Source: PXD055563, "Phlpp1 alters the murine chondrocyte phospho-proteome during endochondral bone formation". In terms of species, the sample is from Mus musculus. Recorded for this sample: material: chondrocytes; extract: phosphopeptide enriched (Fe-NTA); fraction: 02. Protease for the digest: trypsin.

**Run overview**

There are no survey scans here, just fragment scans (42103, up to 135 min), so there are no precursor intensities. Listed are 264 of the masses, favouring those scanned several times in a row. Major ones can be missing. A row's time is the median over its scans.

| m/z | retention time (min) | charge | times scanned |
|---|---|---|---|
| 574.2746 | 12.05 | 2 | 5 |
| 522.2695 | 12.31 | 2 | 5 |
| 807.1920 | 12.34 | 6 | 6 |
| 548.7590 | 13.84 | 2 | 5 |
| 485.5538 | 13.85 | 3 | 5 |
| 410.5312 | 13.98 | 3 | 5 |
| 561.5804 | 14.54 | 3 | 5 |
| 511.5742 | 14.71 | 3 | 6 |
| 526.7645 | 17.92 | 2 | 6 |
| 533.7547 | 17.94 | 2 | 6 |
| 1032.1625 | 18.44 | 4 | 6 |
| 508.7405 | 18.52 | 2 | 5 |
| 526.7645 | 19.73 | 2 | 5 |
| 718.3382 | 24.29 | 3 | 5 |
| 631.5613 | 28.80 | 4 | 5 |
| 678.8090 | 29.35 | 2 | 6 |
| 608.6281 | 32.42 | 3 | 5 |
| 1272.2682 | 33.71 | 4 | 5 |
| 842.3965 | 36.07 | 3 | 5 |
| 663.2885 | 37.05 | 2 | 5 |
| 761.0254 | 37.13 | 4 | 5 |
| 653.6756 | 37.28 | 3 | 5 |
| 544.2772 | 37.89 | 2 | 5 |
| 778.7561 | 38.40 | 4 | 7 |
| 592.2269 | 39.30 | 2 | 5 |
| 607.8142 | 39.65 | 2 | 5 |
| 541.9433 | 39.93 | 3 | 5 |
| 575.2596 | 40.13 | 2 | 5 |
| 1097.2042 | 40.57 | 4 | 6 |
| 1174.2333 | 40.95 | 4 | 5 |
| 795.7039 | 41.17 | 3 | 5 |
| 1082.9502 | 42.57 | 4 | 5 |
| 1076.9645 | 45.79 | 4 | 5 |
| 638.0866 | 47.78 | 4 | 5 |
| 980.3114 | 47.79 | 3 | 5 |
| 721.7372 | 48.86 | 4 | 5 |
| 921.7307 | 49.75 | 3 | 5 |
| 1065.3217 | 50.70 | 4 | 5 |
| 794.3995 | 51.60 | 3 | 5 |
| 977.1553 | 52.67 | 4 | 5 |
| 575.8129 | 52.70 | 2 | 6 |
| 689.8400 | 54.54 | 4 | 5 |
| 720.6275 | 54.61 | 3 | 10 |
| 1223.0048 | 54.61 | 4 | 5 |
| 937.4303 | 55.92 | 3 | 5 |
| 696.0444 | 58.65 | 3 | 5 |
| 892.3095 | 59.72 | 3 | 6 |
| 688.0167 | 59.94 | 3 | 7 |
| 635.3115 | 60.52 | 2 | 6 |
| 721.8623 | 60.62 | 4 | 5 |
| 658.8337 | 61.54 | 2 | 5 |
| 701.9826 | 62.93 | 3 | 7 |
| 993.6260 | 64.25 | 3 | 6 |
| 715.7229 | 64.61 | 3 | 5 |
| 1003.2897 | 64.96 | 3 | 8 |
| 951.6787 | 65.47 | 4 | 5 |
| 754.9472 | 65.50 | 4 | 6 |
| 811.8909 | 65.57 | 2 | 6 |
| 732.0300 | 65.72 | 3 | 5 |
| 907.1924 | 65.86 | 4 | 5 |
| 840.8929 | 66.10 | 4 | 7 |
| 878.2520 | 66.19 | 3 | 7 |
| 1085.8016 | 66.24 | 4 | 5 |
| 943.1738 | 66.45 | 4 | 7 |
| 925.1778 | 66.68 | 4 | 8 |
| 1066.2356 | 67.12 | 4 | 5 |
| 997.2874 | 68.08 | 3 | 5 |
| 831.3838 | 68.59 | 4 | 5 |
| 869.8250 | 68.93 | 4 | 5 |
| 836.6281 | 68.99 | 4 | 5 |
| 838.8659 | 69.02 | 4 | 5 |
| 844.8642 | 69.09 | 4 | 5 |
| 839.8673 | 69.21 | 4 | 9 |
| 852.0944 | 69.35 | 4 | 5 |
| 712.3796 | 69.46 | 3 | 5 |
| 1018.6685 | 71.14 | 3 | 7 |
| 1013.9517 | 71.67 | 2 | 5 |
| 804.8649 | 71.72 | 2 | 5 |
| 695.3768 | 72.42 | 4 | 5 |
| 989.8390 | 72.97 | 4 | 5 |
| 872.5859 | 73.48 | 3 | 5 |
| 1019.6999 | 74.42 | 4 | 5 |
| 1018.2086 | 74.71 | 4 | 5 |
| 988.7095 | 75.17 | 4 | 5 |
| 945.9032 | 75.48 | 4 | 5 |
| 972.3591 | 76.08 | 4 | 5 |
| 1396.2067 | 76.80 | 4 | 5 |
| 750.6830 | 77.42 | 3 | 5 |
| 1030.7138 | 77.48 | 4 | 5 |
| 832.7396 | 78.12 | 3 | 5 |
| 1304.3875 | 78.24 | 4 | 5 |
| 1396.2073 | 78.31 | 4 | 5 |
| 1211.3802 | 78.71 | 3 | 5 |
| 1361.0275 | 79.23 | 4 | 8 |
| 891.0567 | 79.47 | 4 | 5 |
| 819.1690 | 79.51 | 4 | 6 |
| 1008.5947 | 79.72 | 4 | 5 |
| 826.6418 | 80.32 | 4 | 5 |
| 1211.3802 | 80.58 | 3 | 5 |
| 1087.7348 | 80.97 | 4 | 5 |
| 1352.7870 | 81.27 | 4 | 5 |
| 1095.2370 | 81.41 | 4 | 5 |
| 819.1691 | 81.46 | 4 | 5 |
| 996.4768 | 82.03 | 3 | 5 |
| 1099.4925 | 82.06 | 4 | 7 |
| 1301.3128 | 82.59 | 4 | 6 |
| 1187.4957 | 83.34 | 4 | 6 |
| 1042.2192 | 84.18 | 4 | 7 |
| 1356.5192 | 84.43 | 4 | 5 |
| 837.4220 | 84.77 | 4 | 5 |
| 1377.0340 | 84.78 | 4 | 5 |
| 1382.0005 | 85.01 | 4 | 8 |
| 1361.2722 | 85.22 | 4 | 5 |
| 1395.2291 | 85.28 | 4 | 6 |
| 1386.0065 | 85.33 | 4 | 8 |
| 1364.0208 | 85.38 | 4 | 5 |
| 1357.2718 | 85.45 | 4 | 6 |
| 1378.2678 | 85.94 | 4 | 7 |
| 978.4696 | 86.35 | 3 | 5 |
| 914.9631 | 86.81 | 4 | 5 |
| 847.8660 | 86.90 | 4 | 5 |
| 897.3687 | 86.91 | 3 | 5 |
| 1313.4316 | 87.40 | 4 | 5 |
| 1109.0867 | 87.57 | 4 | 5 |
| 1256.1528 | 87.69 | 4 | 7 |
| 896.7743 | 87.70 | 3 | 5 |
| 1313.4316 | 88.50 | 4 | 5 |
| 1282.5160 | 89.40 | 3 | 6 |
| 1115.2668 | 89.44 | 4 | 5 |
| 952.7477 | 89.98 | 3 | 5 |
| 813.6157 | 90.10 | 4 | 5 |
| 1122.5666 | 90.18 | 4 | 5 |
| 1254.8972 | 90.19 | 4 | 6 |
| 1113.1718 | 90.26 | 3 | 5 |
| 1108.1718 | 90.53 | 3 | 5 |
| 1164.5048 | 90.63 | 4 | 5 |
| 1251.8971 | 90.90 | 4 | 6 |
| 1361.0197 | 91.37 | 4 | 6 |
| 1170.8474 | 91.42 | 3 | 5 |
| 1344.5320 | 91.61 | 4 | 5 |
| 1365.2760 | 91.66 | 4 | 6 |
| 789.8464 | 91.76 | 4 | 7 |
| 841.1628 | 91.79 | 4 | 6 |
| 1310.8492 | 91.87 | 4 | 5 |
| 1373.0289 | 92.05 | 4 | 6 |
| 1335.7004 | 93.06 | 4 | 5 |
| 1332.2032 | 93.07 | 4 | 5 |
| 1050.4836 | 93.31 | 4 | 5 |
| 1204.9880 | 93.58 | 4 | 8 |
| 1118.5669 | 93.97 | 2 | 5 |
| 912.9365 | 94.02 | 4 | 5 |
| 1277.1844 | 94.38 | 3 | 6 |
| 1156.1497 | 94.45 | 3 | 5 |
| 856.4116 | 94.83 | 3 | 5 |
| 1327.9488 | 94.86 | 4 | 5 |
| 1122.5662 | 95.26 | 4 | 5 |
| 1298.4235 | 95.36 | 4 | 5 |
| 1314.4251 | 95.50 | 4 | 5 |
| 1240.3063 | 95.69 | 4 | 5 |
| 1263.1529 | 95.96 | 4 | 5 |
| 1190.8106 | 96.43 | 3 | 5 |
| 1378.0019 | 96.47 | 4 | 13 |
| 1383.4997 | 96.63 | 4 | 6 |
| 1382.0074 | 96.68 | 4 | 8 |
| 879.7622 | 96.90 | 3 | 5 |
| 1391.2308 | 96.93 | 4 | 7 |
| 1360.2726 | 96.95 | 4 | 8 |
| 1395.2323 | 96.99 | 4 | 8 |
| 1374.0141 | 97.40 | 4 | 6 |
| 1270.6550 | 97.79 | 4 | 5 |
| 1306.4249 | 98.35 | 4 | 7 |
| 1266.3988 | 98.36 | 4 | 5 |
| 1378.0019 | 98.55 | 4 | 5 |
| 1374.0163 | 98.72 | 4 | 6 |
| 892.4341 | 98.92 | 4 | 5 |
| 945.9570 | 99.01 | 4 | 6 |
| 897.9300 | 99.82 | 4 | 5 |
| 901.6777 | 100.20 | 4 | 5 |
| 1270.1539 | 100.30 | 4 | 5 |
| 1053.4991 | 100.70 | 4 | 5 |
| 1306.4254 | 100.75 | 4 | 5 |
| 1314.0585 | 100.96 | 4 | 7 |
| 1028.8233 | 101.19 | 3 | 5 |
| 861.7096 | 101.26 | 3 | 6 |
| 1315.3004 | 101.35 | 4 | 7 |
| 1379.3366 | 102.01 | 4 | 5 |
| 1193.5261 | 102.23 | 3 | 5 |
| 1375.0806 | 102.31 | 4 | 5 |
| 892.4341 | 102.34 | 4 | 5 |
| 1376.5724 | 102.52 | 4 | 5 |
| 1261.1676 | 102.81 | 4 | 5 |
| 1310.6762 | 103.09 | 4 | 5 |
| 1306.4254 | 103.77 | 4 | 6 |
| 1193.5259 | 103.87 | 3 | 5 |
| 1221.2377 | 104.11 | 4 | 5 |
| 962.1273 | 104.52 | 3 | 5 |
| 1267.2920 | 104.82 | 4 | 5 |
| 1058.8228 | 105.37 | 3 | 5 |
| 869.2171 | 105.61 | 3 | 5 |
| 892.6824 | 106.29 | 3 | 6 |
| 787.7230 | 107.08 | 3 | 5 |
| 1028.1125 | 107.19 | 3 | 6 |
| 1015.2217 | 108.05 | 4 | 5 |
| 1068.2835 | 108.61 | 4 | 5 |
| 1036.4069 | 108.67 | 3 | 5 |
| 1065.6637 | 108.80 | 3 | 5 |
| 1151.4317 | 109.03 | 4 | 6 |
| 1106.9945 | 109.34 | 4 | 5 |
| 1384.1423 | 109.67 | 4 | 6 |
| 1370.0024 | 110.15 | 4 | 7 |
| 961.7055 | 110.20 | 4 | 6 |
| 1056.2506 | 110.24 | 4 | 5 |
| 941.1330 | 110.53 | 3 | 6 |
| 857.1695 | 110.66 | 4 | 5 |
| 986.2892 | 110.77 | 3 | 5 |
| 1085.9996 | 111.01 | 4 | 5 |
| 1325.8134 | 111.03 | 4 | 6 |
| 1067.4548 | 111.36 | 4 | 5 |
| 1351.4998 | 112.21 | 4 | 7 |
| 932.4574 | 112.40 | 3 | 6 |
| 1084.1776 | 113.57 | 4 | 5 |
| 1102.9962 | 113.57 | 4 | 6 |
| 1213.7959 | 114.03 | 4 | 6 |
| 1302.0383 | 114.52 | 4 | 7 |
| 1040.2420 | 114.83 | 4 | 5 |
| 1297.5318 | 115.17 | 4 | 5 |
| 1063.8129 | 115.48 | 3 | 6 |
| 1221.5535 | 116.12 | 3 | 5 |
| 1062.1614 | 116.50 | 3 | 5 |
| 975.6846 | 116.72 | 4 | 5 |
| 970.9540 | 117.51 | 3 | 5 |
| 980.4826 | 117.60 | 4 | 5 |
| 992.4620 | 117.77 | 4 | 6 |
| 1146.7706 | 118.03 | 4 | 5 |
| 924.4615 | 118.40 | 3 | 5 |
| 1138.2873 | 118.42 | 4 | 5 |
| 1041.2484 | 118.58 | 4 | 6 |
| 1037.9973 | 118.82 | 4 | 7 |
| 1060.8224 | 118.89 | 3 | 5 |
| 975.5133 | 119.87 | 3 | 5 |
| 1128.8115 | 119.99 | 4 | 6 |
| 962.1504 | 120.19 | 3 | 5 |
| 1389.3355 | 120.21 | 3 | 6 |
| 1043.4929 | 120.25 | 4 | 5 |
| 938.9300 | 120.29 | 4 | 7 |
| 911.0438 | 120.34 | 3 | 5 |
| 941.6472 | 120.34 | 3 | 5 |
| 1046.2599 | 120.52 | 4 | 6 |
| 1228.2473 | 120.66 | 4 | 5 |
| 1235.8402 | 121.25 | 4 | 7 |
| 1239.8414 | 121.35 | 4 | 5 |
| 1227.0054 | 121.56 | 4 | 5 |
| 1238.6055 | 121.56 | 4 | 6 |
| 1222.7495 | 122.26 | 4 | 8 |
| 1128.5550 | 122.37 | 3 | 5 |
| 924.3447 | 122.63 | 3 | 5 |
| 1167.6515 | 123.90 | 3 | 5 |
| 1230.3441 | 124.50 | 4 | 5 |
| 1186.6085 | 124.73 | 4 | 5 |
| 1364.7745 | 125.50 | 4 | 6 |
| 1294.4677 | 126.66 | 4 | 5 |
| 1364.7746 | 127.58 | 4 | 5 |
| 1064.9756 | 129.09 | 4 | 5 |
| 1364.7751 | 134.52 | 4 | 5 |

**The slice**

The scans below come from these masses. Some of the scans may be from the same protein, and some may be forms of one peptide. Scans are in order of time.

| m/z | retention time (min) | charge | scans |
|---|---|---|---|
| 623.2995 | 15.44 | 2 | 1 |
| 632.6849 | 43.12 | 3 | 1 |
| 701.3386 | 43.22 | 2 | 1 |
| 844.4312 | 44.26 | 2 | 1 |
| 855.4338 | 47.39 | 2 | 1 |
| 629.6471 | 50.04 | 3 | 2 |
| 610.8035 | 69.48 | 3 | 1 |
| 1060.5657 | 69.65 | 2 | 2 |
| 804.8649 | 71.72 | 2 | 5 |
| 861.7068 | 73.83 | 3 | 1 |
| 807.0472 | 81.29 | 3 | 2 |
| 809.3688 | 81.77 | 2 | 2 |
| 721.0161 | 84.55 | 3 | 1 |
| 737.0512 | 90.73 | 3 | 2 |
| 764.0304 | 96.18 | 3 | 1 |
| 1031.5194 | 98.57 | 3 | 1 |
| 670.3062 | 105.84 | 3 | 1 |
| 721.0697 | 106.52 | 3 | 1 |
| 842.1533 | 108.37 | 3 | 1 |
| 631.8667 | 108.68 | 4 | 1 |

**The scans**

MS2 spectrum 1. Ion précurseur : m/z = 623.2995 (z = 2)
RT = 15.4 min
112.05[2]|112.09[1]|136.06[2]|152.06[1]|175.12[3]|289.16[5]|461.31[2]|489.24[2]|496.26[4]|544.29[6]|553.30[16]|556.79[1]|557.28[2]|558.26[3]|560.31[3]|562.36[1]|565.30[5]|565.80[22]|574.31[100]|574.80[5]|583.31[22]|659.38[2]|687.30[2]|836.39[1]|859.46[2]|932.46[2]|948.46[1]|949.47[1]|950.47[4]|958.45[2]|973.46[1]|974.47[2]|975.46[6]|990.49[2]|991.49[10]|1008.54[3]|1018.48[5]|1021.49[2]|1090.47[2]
Interpretation: (+304.21)-RES(+79.97)AEGGR, 99%
From: Ankyrin repeat domain-containing protein 11 (Ankrd11, E9Q4F7)
Fragment annotation:
112.09 immonium R-NH3
175.12 y1
289.16 y3
461.31 b1
489.24 y5
558.26 y6-H3PO4
562.36 a2
574.31 parent-H3PO4^2
659.38 b3-H3PO4
687.30 y7-H3PO4
859.46 b5-H3PO4

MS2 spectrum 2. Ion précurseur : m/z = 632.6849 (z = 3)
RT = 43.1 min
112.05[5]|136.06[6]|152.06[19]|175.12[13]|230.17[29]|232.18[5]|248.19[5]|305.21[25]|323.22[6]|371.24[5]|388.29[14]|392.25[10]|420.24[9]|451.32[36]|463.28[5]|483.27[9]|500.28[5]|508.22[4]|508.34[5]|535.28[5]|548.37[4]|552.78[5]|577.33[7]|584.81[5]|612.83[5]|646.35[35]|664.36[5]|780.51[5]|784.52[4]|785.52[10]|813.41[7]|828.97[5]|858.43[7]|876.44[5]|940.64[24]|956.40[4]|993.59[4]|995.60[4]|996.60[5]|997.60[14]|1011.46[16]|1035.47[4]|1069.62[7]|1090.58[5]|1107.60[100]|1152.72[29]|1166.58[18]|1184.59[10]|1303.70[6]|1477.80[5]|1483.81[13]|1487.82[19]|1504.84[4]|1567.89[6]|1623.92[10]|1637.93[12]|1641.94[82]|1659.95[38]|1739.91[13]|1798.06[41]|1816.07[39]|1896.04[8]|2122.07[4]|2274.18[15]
Interpretation: (+304.21)-SANS(+79.97)PDGK(+304.21)K(+304.21), 99%
From: Elongation factor 2 (Eef2, P58252)
Fragment annotation:
305.21 cleaved tag
392.25 b1
451.32 y1
463.28 b2
577.33 b3
646.35 b4-H3PO4
858.43 b6-H3PO4
940.64 y3
956.40 b6
1152.72 y5
1896.04 parent

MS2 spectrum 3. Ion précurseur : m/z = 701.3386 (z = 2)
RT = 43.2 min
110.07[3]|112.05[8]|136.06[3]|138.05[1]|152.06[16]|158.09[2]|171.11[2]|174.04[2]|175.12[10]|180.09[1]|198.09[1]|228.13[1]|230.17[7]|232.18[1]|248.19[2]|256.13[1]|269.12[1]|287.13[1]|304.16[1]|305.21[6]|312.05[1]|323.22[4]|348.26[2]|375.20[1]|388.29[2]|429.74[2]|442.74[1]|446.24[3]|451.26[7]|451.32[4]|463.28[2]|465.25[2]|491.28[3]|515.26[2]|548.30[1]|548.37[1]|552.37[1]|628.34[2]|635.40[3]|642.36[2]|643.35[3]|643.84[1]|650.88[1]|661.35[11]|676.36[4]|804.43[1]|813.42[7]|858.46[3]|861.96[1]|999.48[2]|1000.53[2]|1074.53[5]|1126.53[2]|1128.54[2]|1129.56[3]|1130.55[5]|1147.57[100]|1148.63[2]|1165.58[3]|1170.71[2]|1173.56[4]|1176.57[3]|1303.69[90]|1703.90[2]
Interpretation: (+304.21)-GEGQLS(+79.97)AAER, 90%
From: Elongation factor 2 (Eef2, P58252)
Fragment annotation:
158.09 y1-NH3
175.12 y1
287.13 y2-NH3
304.16 y2
305.21 cleaved tag
375.20 y3
446.24 y4
463.28 a2
491.28 b2
515.26 y5-H3PO4
548.30 b3
628.34 y6-H3PO4
676.36 b4
813.42 y8-H3PO4
858.46 b6-H3PO4
1000.53 b8-H3PO4

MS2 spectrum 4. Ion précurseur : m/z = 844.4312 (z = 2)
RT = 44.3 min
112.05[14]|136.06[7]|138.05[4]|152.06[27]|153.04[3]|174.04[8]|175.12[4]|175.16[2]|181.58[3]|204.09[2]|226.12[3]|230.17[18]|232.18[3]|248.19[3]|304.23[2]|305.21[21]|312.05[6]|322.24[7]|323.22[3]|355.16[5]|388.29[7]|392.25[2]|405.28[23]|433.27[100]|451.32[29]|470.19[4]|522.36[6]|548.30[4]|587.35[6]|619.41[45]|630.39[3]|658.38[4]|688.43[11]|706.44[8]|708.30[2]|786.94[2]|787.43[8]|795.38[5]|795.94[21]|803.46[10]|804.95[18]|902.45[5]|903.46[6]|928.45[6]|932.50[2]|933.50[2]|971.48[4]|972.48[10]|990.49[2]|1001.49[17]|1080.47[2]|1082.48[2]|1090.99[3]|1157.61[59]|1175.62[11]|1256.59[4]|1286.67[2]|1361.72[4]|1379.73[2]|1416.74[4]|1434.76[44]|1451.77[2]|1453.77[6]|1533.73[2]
Interpretation: (+304.21)-QPGAEDS(+79.97)PAK(+304.21), 99%
From: Sphingosine-1-phosphate phosphatase 1 (Sgpp1, Q9JI99)
Fragment annotation:
226.12 int. PGA
305.21 cleaved tag
355.16 int. PGAE
405.28 a1
433.27 b1
451.32 y1
470.19 int. PGAED
522.36 y2
587.35 b3
619.41 y3
630.39 a4
658.38 b4
688.43 y4-H3PO4
787.43 b5
803.46 y5-H3PO4
902.45 b6
932.50 y6-H3PO4
933.50 y6-H3PO4+i
971.48 b7-H3PO4
1157.61 y9-H3PO4

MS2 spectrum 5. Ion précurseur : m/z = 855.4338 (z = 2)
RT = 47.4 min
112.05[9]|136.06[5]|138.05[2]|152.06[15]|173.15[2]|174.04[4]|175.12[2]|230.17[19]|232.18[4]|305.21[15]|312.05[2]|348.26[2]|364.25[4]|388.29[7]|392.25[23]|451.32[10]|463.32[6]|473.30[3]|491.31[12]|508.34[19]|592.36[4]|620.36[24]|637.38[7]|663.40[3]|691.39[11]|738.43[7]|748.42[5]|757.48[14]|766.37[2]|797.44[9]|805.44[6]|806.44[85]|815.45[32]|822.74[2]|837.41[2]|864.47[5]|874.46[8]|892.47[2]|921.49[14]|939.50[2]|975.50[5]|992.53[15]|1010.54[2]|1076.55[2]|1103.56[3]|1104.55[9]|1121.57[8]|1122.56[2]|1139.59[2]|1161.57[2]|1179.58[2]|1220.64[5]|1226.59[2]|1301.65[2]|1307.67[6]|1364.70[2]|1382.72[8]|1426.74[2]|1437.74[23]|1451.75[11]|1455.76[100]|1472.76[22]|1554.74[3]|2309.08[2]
Interpretation: (+304.21)-SVEAGGS(+79.97)TEGK(+304.21), 90%; alternatively (+304.21)-SVEAGGST(+79.97)EGK(+304.21), 10%
The doubt is over which residue is modified.
From: Solute carrier family 23 member 2 (Slc23a2, Q9EPR4)
Fragment annotation (top candidate):
305.21 cleaved tag
364.25 a1
392.25 b1
451.32 y1
463.32 a2
473.30 b2-H2O
491.31 b2
508.34 y2
592.36 a3
620.36 b3
637.38 y3
663.40 a4
691.39 b4
738.43 y4
748.42 b5
805.44 b6
806.44 parent-H3PO4^2
864.47 y6-H3PO4
874.46 b7-H3PO4
921.49 y7-H3PO4
975.50 b8-H3PO4
992.53 y8-H3PO4
1104.55 b9-H3PO4
1121.57 y9-H3PO4
1161.57 b10-H3PO4
1220.64 y10-H3PO4

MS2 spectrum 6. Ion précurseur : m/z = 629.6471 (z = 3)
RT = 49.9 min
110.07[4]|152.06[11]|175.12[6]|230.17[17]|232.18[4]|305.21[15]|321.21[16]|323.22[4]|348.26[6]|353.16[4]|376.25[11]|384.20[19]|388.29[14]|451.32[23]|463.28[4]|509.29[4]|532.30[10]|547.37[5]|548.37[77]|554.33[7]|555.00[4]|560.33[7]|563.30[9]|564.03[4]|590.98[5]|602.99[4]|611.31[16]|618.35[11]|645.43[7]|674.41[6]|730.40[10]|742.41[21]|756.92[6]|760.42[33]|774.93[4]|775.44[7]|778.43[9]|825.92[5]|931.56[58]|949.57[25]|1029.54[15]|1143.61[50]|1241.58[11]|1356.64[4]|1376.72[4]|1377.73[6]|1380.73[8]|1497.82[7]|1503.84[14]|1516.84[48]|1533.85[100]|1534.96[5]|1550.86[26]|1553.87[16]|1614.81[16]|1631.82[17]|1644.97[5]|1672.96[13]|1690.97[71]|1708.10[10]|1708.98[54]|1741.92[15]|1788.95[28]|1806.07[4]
Interpretation: (+304.21)-ASS(+79.97)LDTRGS(+79.97)PK(+304.21), 95%
From: Voltage-dependent calcium channel beta subunit-associated regulatory protein (Cbarp, Q66L44)
Fragment annotation:
305.21 cleaved tag
348.26 a1
376.25 b1
451.32 y1
463.28 b2
509.29 b7-H3PO4^2
532.30 b3-H3PO4
548.37 y2
674.41 y4-H3PO4
760.42 b5-H3PO4
931.56 y6-H3PO4
1029.54 y6
1241.58 b9-H3PO4

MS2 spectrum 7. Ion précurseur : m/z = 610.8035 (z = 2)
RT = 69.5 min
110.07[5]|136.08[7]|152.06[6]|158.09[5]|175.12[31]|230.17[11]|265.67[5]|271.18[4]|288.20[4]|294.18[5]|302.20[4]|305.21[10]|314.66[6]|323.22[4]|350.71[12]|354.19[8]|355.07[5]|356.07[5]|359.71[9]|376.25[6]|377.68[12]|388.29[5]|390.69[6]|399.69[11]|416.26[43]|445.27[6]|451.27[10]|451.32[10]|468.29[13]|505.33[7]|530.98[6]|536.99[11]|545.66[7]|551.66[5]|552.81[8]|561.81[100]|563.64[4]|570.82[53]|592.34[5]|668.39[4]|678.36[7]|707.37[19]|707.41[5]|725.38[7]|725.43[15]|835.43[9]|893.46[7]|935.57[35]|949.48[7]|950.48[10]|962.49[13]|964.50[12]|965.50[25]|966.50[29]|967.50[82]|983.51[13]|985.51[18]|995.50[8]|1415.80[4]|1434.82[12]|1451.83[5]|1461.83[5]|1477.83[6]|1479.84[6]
Interpretation: (+304.21)-AS(+79.97)FDQLR, 99%
From: Ankyrin repeat domain-containing protein 11 (Ankrd11, E9Q4F7)
Fragment annotation:
158.09 y1-NH3
175.12 y1
271.18 y2-NH3
288.20 y2
305.21 cleaved tag
376.25 b1
416.26 y3
445.27 b2-H3PO4
561.81 parent-H3PO4^2
592.34 b3-H3PO4
678.36 y5
707.37 b4-H3PO4
835.43 b5-H3PO4

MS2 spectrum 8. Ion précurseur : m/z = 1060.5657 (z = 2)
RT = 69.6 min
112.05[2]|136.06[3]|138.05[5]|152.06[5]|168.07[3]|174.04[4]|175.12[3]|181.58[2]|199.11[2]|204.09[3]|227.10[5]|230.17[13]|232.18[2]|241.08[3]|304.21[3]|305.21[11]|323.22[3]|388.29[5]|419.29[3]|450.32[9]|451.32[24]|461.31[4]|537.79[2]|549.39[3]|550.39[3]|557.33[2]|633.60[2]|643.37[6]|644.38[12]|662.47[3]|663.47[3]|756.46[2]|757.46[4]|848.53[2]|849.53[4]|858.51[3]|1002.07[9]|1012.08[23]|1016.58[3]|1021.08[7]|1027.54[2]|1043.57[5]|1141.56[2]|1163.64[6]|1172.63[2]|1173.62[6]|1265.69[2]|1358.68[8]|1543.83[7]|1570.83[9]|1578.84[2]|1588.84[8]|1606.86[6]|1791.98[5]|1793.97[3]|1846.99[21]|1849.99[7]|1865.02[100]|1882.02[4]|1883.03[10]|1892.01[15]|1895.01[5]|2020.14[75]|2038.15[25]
Interpretation: (+304.21)-RNS(+79.97)LTGEEGELVK(+304.21), 90%
From: Sphingosine-1-phosphate phosphatase 1 (Sgpp1, Q9JI99)
Fragment annotation:
305.21 cleaved tag
451.32 y1
461.31 b1
550.39 y2
644.38 b3-H3PO4
663.47 y3
757.46 b4-H3PO4
849.53 y5
858.51 b5-H3PO4
1173.62 b8-H3PO4
1265.69 y9

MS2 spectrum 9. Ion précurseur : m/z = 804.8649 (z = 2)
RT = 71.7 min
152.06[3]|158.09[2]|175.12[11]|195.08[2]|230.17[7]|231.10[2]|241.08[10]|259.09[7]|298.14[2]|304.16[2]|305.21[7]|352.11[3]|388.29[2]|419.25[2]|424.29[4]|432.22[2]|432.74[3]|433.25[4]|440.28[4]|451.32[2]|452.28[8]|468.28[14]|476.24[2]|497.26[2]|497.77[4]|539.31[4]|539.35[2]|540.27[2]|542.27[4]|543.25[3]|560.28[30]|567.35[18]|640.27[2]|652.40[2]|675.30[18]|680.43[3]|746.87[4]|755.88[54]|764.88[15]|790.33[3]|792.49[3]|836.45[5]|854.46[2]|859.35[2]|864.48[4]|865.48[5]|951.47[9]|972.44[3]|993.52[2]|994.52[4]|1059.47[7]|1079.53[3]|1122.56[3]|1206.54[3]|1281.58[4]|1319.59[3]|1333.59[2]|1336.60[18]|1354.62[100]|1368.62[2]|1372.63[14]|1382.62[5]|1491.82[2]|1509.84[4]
Interpretation: (+304.21)-FSLS(+79.97)DDQQER, 99%
From: Ankyrin repeat domain-containing protein 11 (Ankrd11, E9Q4F7)
Fragment annotation:
158.09 y1-NH3
175.12 y1
304.16 y2
305.21 cleaved tag
424.29 a1
432.22 y3
452.28 b1
539.31 b2
542.27 y4-H2O
543.25 y4-NH3
560.28 y4
652.40 b3
675.30 y5
755.88 parent-H3PO4^2
790.33 y6
836.45 b5-H3PO4
859.35 y7-H3PO4
951.47 b6-H3PO4
972.44 y8-H3PO4
1059.47 y9-H3PO4
1079.53 b7-H3PO4

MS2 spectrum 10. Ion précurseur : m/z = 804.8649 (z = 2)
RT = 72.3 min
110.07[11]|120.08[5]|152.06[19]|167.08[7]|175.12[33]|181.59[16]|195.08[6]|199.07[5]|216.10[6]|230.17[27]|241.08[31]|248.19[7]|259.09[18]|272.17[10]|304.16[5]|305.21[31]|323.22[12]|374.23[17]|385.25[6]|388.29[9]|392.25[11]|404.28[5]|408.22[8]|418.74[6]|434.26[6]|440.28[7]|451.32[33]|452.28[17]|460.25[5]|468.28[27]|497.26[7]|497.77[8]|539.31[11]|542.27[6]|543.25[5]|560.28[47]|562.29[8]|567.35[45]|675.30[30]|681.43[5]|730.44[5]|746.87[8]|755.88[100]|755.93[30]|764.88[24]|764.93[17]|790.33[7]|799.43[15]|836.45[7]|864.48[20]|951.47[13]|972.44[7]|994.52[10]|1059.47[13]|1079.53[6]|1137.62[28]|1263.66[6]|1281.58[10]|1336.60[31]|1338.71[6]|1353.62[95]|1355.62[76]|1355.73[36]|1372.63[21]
The same precursor as scan 9. The peaks in common include scan 9's b1, b2, y1, y2, y4, y5 and y6.
Interpretation: (+304.21)-FSLS(+79.97)DDQQER, 99%
From: Ankyrin repeat domain-containing protein 11 (Ankrd11, E9Q4F7)
Fragment annotation:
120.08 immonium F
175.12 y1
304.16 y2
305.21 cleaved tag
452.28 b1
539.31 b2
542.27 y4-H2O
543.25 y4-NH3
560.28 y4
675.30 y5
755.88 parent-H3PO4^2
790.33 y6
836.45 b5-H3PO4
951.47 b6-H3PO4
972.44 y8-H3PO4
1059.47 y9-H3PO4
1079.53 b7-H3PO4

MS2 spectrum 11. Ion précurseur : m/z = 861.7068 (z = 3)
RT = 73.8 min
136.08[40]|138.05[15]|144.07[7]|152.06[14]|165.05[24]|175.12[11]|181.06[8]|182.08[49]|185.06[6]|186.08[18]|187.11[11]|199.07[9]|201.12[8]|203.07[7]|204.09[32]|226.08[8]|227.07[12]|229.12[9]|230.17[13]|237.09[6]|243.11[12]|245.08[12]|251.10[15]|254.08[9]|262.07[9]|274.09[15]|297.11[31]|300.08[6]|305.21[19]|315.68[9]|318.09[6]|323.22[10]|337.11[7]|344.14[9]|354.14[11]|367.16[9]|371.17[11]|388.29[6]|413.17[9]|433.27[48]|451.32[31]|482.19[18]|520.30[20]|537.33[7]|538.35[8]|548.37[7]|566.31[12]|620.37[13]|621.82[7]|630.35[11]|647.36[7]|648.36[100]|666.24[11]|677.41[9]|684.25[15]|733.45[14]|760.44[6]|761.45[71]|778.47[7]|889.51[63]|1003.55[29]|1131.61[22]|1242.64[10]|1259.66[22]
Interpretation: (+304.21)-QSQIQNQQSS(+79.97)DLDSDVEDY, 45%; alternatively (+304.21)-QSQIQNQQSSDLDS(+79.97)DVEDY, 30%; alternatively (+304.21)-QSQIQNQQS(+79.97)SDLDSDVEDY, 25%
The doubt is over which residue is modified.
From: DNA ligase 1 (Lig1, P37913)
Fragment annotation (top candidate):
136.08 immonium Y
182.08 y1
185.06 int. DS-H2O
201.12 int. DL-CO
203.07 int. DS
227.07 int. ED-H2O
229.12 int. DL
243.11 int. QN
245.08 int. ED
297.11 y2
300.08 int. DSD-H2O
305.21 cleaved tag
318.09 int. DSD
344.14 int. DLD
371.17 int. QNQ
433.27 b1
520.30 b2
620.37 a3
630.35 b3-H2O
648.36 b3
733.45 a4
761.45 b4
889.51 b5
1003.55 b6
1131.61 b7
1242.64 b8-NH3
1259.66 b8

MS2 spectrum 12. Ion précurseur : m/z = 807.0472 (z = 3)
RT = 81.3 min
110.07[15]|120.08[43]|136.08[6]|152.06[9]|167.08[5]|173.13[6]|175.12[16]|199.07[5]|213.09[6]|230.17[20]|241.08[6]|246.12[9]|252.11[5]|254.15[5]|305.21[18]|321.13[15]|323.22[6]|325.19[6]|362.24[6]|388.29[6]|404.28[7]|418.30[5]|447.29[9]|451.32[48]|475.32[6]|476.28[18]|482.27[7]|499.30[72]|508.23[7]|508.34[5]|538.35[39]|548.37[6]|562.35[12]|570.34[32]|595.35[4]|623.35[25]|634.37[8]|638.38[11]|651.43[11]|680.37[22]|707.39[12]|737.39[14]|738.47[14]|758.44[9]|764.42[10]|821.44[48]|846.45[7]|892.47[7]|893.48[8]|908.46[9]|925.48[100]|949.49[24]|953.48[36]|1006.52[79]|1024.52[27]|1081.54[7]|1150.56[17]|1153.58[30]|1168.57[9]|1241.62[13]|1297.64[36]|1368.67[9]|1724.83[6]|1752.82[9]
Interpretation: (+304.21)-GNFGGS(+79.97)FAGSFGGAGGHAPGVAR, 99%
From: Heterogeneous nuclear ribonucleoprotein M (Hnrnpm, Q9D0E1)
Fragment annotation:
110.07 immonium H
120.08 immonium F
175.12 y1
252.11 int. GGH
254.15 int. PGV
305.21 cleaved tag
325.19 int. APGV
362.24 b1
476.28 b2
482.27 y5-NH3
499.30 y5
570.34 y6
595.35 a3
623.35 b3
680.37 b4
707.39 y7
737.39 b5
764.42 y8
821.44 y9
892.47 y10
893.48 y10+i
949.49 y11
953.48 b7-H3PO4
1006.52 y12
1024.52 b8-H3PO4
1081.54 b9-H3PO4
1153.58 y13
1168.57 b10-H3PO4
1297.64 y15
1368.67 y16

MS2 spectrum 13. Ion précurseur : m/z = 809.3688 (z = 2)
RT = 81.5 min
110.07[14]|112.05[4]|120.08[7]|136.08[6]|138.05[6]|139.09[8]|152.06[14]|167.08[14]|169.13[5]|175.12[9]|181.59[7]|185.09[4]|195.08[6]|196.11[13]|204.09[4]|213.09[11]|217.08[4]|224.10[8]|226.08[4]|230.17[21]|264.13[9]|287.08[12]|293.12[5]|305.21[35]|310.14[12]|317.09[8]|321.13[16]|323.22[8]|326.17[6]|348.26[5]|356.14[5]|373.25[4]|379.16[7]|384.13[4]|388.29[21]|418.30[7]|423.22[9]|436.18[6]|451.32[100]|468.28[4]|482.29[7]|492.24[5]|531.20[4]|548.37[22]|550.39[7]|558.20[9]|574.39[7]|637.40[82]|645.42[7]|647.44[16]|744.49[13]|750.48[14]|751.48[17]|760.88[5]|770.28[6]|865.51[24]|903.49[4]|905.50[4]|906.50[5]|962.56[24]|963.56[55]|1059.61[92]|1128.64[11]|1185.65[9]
Interpretation: unknown

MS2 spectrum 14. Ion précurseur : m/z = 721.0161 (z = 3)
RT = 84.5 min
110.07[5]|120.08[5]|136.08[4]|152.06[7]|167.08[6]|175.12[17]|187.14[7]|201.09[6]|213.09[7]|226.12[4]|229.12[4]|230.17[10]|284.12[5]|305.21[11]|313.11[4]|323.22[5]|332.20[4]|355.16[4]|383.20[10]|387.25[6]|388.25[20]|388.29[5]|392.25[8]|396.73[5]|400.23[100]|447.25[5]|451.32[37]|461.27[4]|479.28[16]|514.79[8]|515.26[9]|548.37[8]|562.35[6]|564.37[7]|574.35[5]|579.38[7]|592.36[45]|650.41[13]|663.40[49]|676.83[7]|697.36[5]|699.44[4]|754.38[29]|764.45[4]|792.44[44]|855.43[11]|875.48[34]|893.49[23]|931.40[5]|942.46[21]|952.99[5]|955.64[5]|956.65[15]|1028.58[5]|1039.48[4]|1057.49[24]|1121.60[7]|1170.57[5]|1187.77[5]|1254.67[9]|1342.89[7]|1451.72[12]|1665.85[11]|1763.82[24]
Interpretation: (+304.21)-SSLAETLDSTGS(+79.97)LDPQR, 98%
From: Solute carrier family 23 member 2 (Slc23a2, Q9EPR4)
Fragment annotation:
175.12 y1
201.09 int. AE
213.09 int. DP
226.12 int. PQ
229.12 int. LD
305.21 cleaved tag
383.20 y3-NH3
392.25 b1
400.23 y3
461.27 b2-H2O
479.28 b2
515.26 y4
564.37 a3
574.35 b3-H2O
592.36 b3
663.40 b4
697.36 y6-H3PO4
754.38 y7-H3PO4
764.45 a5
792.44 b5
855.43 y8-H3PO4
875.48 b6-H2O
893.49 b6
942.46 y9-H3PO4
1057.49 y10-H3PO4
1121.60 b8
1170.57 y11-H3PO4

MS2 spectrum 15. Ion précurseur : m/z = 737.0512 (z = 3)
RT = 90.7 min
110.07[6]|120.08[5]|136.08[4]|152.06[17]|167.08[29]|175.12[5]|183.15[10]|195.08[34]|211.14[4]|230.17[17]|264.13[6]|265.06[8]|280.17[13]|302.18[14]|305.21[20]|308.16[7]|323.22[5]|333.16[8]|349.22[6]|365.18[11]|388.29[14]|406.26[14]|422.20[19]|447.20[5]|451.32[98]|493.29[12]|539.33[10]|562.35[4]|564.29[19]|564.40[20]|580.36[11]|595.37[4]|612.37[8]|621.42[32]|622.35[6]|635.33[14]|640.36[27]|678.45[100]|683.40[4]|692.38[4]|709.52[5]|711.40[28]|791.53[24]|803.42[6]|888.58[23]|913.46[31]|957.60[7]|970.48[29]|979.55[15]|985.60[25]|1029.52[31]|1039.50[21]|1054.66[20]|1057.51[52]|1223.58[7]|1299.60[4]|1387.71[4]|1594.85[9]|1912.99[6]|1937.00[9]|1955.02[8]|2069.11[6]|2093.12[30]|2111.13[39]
Interpretation: (+304.21)-TSFASDGSPS(+79.97)PLGGIK(+304.21), 99%
From: 5'-3' exoribonuclease 2 (Xrn2, Q9DBR1)
Fragment annotation:
120.08 immonium F
183.15 int. PL-CO
211.14 int. PL
265.06 int. PS(+79.97)
305.21 cleaved tag
406.26 b1
451.32 y1
493.29 b2
564.40 y2
612.37 a3
621.42 y3
622.35 b3-H2O
640.36 b3
678.45 y4
683.40 a4
711.40 b4
791.53 y5
888.58 y6
913.46 b6
957.60 y7-H3PO4
970.48 b7
1029.52 a8
1039.50 b8-H2O
1054.66 y8-H3PO4
1057.51 b8
1223.58 b10-H3PO4

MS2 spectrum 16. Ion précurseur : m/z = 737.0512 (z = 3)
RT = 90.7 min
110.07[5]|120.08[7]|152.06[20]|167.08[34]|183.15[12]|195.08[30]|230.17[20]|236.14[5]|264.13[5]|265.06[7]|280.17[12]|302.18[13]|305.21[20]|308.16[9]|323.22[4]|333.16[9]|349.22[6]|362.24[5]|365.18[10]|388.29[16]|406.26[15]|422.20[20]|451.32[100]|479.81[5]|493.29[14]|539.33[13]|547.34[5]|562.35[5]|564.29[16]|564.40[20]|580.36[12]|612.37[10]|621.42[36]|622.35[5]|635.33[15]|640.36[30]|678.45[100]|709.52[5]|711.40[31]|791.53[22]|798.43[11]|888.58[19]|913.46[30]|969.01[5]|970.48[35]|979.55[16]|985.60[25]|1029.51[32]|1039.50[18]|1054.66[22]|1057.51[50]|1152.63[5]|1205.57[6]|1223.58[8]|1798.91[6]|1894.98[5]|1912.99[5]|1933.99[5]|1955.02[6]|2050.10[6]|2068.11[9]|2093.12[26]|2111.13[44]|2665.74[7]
The same precursor as scan 15 and at about the same time. Recurring here: that scan's b7, b8, y1, y2, y3, y4, y5 and y6.
Interpretation: (+304.21)-TSFASDGSPS(+79.97)PLGGIK(+304.21), 99%
From: 5'-3' exoribonuclease 2 (Xrn2, Q9DBR1)
Fragment annotation:
120.08 immonium F
265.06 int. PS(+79.97)
305.21 cleaved tag
406.26 b1
451.32 y1
493.29 b2
564.40 y2
612.37 a3
621.42 y3
622.35 b3-H2O
640.36 b3
678.45 y4
711.40 b4
791.53 y5
798.43 b5
888.58 y6
913.46 b6
970.48 b7
1029.51 a8
1039.50 b8-H2O
1054.66 y8-H3PO4
1057.51 b8
1152.63 y8
1223.58 b10-H3PO4

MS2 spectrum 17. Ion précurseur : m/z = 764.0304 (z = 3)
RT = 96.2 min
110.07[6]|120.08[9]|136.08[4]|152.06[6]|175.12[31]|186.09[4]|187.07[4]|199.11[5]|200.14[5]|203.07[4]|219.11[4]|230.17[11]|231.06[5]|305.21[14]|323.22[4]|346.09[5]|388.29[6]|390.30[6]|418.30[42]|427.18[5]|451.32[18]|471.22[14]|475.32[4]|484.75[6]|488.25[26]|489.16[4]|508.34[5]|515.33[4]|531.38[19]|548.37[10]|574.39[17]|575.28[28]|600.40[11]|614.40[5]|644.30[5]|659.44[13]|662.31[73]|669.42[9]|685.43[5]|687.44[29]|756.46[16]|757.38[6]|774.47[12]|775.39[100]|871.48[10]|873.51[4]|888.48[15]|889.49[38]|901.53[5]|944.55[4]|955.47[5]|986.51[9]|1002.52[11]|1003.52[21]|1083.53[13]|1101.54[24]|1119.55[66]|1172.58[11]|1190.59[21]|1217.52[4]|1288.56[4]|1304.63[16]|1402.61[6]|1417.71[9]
Interpretation: (+304.21)-LLS(+79.97)SSDDDANILSSPTDR, 50%; alternatively (+304.21)-LLSSS(+79.97)DDDANILSSPTDR, 25%; alternatively (+304.21)-LLSS(+79.97)SDDDANILSSPTDR, 25%
The doubt is over which residue is modified.
From: Mediator of RNA polymerase II transcription subunit 24 (Med24, Q99K74)
Fragment annotation (top candidate):
175.12 y1
186.09 int. AN
187.07 int. DA
199.11 int. PT
203.07 int. SD
231.06 int. DD
305.21 cleaved tag
346.09 int. DDD
390.30 a1
418.30 b1
471.22 y4-NH3
488.25 y4
531.38 b2
575.28 y5
600.40 b3-H3PO4
644.30 y6-H2O
662.31 y6
687.44 b4-H3PO4
757.38 y7-H2O
774.47 b5-H3PO4
775.39 y7
888.48 y8
889.49 b6-H3PO4
1002.52 y9
1119.55 b8-H3PO4
1190.59 b9-H3PO4
1217.52 b8
1288.56 b9
1304.63 b10-H3PO4
1402.61 b10
1417.71 b11-H3PO4

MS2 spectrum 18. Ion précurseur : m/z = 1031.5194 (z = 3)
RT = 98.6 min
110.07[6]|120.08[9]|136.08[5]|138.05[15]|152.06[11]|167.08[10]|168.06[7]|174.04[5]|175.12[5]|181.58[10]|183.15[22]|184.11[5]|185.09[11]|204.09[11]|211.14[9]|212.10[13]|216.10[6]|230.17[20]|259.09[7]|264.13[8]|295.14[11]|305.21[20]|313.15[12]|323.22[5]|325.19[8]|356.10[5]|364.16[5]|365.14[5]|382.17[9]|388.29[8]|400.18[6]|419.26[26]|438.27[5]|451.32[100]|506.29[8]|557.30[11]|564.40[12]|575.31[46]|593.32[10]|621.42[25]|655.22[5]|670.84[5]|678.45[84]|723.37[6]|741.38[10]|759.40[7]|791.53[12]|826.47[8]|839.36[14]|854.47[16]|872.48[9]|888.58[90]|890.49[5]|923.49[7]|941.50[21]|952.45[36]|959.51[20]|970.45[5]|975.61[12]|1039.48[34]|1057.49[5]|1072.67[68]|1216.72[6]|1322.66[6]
Relative to scan 15, the neutral mass is about 883.40 Da heavier. The peaks in common include scan 15's y1, y2, y3, y4, y5 and y6.
Interpretation: (+304.21)-NSS(+79.97)PSISPNTSFASDGSPSPLGGIK(+304.21), 95%
From: 5'-3' exoribonuclease 2 (Xrn2, Q9DBR1)
Fragment annotation:
120.08 immonium F
167.08 int. PS-H2O
183.15 int. PL-CO
184.11 int. PN-CO
185.09 int. PS
211.14 int. PL
212.10 int. PN
216.10 int. NT
295.14 int. PNT-H2O
305.21 cleaved tag
313.15 int. PNT
325.19 int. PLGG
400.18 int. SPNT
419.26 b1
438.27 int. PLGGI
451.32 y1
506.29 b2
564.40 y2
575.31 b3-H3PO4
621.42 y3
678.45 y4
759.40 b5-H3PO4
791.53 y5
839.36 b5-H2O
872.48 b6-H3PO4
888.58 y6
952.45 b6-H2O
959.51 b7-H3PO4
970.45 b6
975.61 y7
1039.48 b7-H2O
1057.49 b7
1072.67 y8
1216.72 y10

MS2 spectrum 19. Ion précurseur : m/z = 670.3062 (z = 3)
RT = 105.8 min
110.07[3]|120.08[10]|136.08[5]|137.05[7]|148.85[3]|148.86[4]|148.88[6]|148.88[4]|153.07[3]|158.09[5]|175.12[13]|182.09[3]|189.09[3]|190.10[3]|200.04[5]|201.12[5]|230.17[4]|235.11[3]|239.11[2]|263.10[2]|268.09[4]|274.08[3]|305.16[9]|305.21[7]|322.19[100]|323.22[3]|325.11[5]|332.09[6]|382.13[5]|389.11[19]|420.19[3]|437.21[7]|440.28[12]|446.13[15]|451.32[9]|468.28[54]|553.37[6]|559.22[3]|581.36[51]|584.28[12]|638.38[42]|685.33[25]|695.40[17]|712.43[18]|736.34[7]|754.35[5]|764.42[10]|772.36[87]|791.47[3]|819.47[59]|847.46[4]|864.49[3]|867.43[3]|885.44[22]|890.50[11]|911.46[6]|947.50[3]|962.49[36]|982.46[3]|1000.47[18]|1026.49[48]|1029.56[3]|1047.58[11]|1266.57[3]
Interpretation: (+304.21)-YLGGS(+79.97)M(+15.99)DLSTFDFR, 99%
From: Methyl-CpG-binding domain protein 3 (Mbd3, Q9Z2D8)
Fragment annotation:
120.08 immonium F
136.08 immonium Y
158.09 y1-NH3
175.12 y1
189.09 int. ST
201.12 int. LS
235.11 int. FD-CO
263.10 int. FD
305.16 y2-NH3
305.21 cleaved tag
322.19 y2
420.19 y3-NH3
437.21 y3
440.28 a1
468.28 b1
553.37 a2
581.36 b2
584.28 y4
638.38 b3
685.33 y5
695.40 b4
754.35 y6-H2O
764.42 b5-H3PO4
772.36 y6
867.43 y7-H2O
885.44 y7
911.46 b6-H3PO4
982.46 y8-H2O
1000.47 y8
1026.49 b7-H3PO4

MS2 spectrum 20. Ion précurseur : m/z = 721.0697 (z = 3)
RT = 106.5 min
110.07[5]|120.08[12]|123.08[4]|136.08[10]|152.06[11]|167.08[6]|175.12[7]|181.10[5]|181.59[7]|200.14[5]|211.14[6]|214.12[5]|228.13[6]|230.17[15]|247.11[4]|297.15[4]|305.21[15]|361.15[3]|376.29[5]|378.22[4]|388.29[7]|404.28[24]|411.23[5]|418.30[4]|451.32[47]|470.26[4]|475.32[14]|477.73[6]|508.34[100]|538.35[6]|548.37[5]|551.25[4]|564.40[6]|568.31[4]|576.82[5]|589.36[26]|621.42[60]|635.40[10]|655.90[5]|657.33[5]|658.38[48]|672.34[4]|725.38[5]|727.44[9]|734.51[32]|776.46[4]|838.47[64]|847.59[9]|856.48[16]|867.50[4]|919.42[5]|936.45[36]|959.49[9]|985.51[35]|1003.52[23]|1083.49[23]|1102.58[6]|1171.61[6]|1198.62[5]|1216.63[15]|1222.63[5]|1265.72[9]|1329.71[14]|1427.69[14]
Interpretation: (+304.21)-VANS(+79.97)PTM(+15.99)VNLLLGK(+304.21), 99%
From: Ankyrin repeat domain-containing protein 11 (Ankrd11, E9Q4F7)
Fragment annotation:
200.14 int. NL-CO
214.12 int. VN
228.13 int. NL
247.11 int. M(+15.99)V
305.21 cleaved tag
361.15 int. M(+15.99)VN
376.29 a1
404.28 b1
451.32 y1
475.32 b2
508.34 y2
589.36 b3
621.42 y3
658.38 b4-H3PO4
672.34 int. PTM(+15.99)VNL
734.51 y4
847.59 y5
856.48 b6-H3PO4
936.45 b6-H2O
1003.52 b7-H3PO4
1083.49 b7-H2O
1102.58 b8-H3PO4
1216.63 b9-H3PO4
1329.71 b10-H3PO4
1427.69 b10

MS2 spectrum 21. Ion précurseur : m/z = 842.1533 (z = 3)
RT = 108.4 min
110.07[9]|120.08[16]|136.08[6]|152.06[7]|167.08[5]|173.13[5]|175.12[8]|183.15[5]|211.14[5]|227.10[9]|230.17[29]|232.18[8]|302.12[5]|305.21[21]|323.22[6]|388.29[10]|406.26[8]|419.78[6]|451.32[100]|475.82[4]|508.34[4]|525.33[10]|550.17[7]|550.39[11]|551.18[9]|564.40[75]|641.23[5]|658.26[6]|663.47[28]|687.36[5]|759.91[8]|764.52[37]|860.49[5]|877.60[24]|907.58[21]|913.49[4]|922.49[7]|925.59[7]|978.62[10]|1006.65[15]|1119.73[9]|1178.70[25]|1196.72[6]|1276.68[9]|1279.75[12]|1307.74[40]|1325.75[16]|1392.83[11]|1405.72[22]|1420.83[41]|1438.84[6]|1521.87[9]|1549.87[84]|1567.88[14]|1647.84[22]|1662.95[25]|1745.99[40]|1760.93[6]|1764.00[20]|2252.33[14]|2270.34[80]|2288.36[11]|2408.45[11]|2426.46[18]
Interpretation: (+304.21)-TK(+304.21)S(+79.97)AAEELELTVLK(+304.21), 99%
From: Alpha-catulin (Ctnnal1, O88327)
Fragment annotation:
305.21 cleaved tag
406.26 b1
419.78 b2^2
451.32 y1
525.33 b5-H3PO4^2
564.40 y2
663.47 y3
759.91 b8^2
764.52 y4
877.60 y5
907.58 b3-H3PO4
922.49 b11-H2O^2
978.62 b4-H3PO4
1006.65 y6
1119.73 y7
1178.70 b6-H3PO4
1276.68 b6
1307.74 b7-H3PO4
1405.72 b7
1420.83 b8-H3PO4
1549.87 b9-H3PO4
1647.84 b9
1662.95 b10-H3PO4
1760.93 b10
1764.00 b11-H3PO4

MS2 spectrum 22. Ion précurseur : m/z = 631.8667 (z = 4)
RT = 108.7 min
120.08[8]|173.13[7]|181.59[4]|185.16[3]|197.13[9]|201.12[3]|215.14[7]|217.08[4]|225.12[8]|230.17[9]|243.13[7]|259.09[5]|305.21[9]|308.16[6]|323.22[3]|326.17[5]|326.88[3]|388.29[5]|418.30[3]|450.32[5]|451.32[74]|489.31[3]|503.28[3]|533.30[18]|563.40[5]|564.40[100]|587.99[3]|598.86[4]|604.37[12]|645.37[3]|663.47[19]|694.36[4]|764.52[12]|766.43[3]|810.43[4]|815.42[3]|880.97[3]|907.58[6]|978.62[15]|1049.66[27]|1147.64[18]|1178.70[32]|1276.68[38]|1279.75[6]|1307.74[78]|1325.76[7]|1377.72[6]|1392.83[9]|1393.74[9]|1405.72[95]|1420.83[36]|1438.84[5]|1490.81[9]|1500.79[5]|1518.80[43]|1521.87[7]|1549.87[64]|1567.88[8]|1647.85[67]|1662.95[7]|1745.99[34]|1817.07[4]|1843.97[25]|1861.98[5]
The same neutral mass as scan 21, at another charge and at about the same time. The peaks in common include scan 21's b6, b7, b9, y1, y2, y3 and y4.
Interpretation: (+304.21)-TK(+304.21)S(+79.97)AAEELELTVLK(+304.21), 90%; alternatively (+304.21)-T(+79.97)K(+304.21)SAAEELELTVLK(+304.21), 5%
The doubt is over which residue is modified.
From: Alpha-catulin (Ctnnal1, O88327)
Fragment annotation (top candidate):
173.13 int. TV-CO
197.13 int. LT-H2O
201.12 int. TV
215.14 int. LT
225.12 int. EL-H2O
243.13 int. EL
259.09 int. EE
305.21 cleaved tag
451.32 y1
503.28 b3^2
564.40 y2
663.47 y3
694.36 b7-H2O^2
764.52 y4
815.42 b9-H2O^2
880.97 b10^2
907.58 b3-H3PO4
978.62 b4-H3PO4
1049.66 b5-H3PO4
1147.64 b5
1178.70 b6-H3PO4
1276.68 b6
1307.74 b7-H3PO4
1377.72 a7
1405.72 b7
1420.83 b8-H3PO4
1490.81 a8
1500.79 b8-H2O
1518.80 b8
1549.87 b9-H3PO4
1647.85 b9
1662.95 b10-H3PO4
1843.97 b11-H2O
1861.98 b11

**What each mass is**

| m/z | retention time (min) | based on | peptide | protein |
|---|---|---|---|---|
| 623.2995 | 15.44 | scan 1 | (+304.21)-RES(+79.97)AEGGR | Ankrd11 |
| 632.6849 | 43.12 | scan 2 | (+304.21)-SANS(+79.97)PDGK(+304.21)K(+304.21) | Eef2 |
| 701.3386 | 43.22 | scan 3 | (+304.21)-GEGQLS(+79.97)AAER | Eef2 |
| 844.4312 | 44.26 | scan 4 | (+304.21)-QPGAEDS(+79.97)PAK(+304.21) | Sgpp1 |
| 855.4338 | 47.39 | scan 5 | (+304.21)-SVEAGGS(+79.97)TEGK(+304.21) (site uncertain) | Slc23a2 |
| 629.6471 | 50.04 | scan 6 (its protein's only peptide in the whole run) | (+304.21)-ASS(+79.97)LDTRGS(+79.97)PK(+304.21) | Cbarp (rests on one peptide) |
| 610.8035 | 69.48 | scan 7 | (+304.21)-AS(+79.97)FDQLR | Ankrd11 |
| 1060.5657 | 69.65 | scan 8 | (+304.21)-RNS(+79.97)LTGEEGELVK(+304.21) | Sgpp1 |
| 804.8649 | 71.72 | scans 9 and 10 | (+304.21)-FSLS(+79.97)DDQQER | Ankrd11 |
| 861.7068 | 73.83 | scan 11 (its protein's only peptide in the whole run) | (+304.21)-QSQIQNQQSS(+79.97)DLDSDVEDY (site uncertain) | Lig1 (rests on one peptide) |
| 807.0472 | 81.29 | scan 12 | (+304.21)-GNFGGS(+79.97)FAGSFGGAGGHAPGVAR | Hnrnpm |
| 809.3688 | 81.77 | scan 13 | no label | - |
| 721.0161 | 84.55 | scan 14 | (+304.21)-SSLAETLDSTGS(+79.97)LDPQR | Slc23a2 |
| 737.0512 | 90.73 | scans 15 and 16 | (+304.21)-TSFASDGSPS(+79.97)PLGGIK(+304.21) | Xrn2 |
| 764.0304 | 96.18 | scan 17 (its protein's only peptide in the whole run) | (+304.21)-LLS(+79.97)SSDDDANILSSPTDR (site uncertain) | Med24 (rests on one peptide) |
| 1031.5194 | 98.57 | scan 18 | (+304.21)-NSS(+79.97)PSISPNTSFASDGSPSPLGGIK(+304.21) | Xrn2 |
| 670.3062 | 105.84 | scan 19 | (+304.21)-YLGGS(+79.97)M(+15.99)DLSTFDFR | Mbd3 |
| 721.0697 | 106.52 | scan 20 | (+304.21)-VANS(+79.97)PTM(+15.99)VNLLLGK(+304.21) | Ankrd11 |
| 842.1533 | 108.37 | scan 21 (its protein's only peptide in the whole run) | (+304.21)-TK(+304.21)S(+79.97)AAEELELTVLK(+304.21) | Ctnnal1 (rests on one peptide) |
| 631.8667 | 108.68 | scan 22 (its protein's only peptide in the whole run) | (+304.21)-TK(+304.21)S(+79.97)AAEELELTVLK(+304.21) (site uncertain) | Ctnnal1 (rests on one peptide) |

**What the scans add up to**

- Scans 1, 7, 9, 10 and 20: 4 peptides of Ankyrin repeat domain-containing protein 11 (Ankrd11, E9Q4F7). These scans cover residues 273-286, 835-844, 945-952 and 1069-1075 of its 2643 residues.
- Scans 2 and 3: 2 peptides of Elongation factor 2 (Eef2, P58252). These scans cover residues 240-249 and 276-284 of its 858 residues.
- Scans 4 and 8: 2 peptides of Sphingosine-1-phosphate phosphatase 1 (Sgpp1, Q9JI99). These scans cover residues 59-68 and 99-111 of its 430 residues.
- Scans 5 and 14: 2 peptides of Solute carrier family 23 member 2 (Slc23a2, Q9EPR4). These scans cover residues 12-22 and 70-86 of its 648 residues.
- Scans 15, 16 and 18: 2 peptides of 5'-3' exoribonuclease 2 (Xrn2, Q9DBR1). These scans cover residues 469-493 of its 951 residues.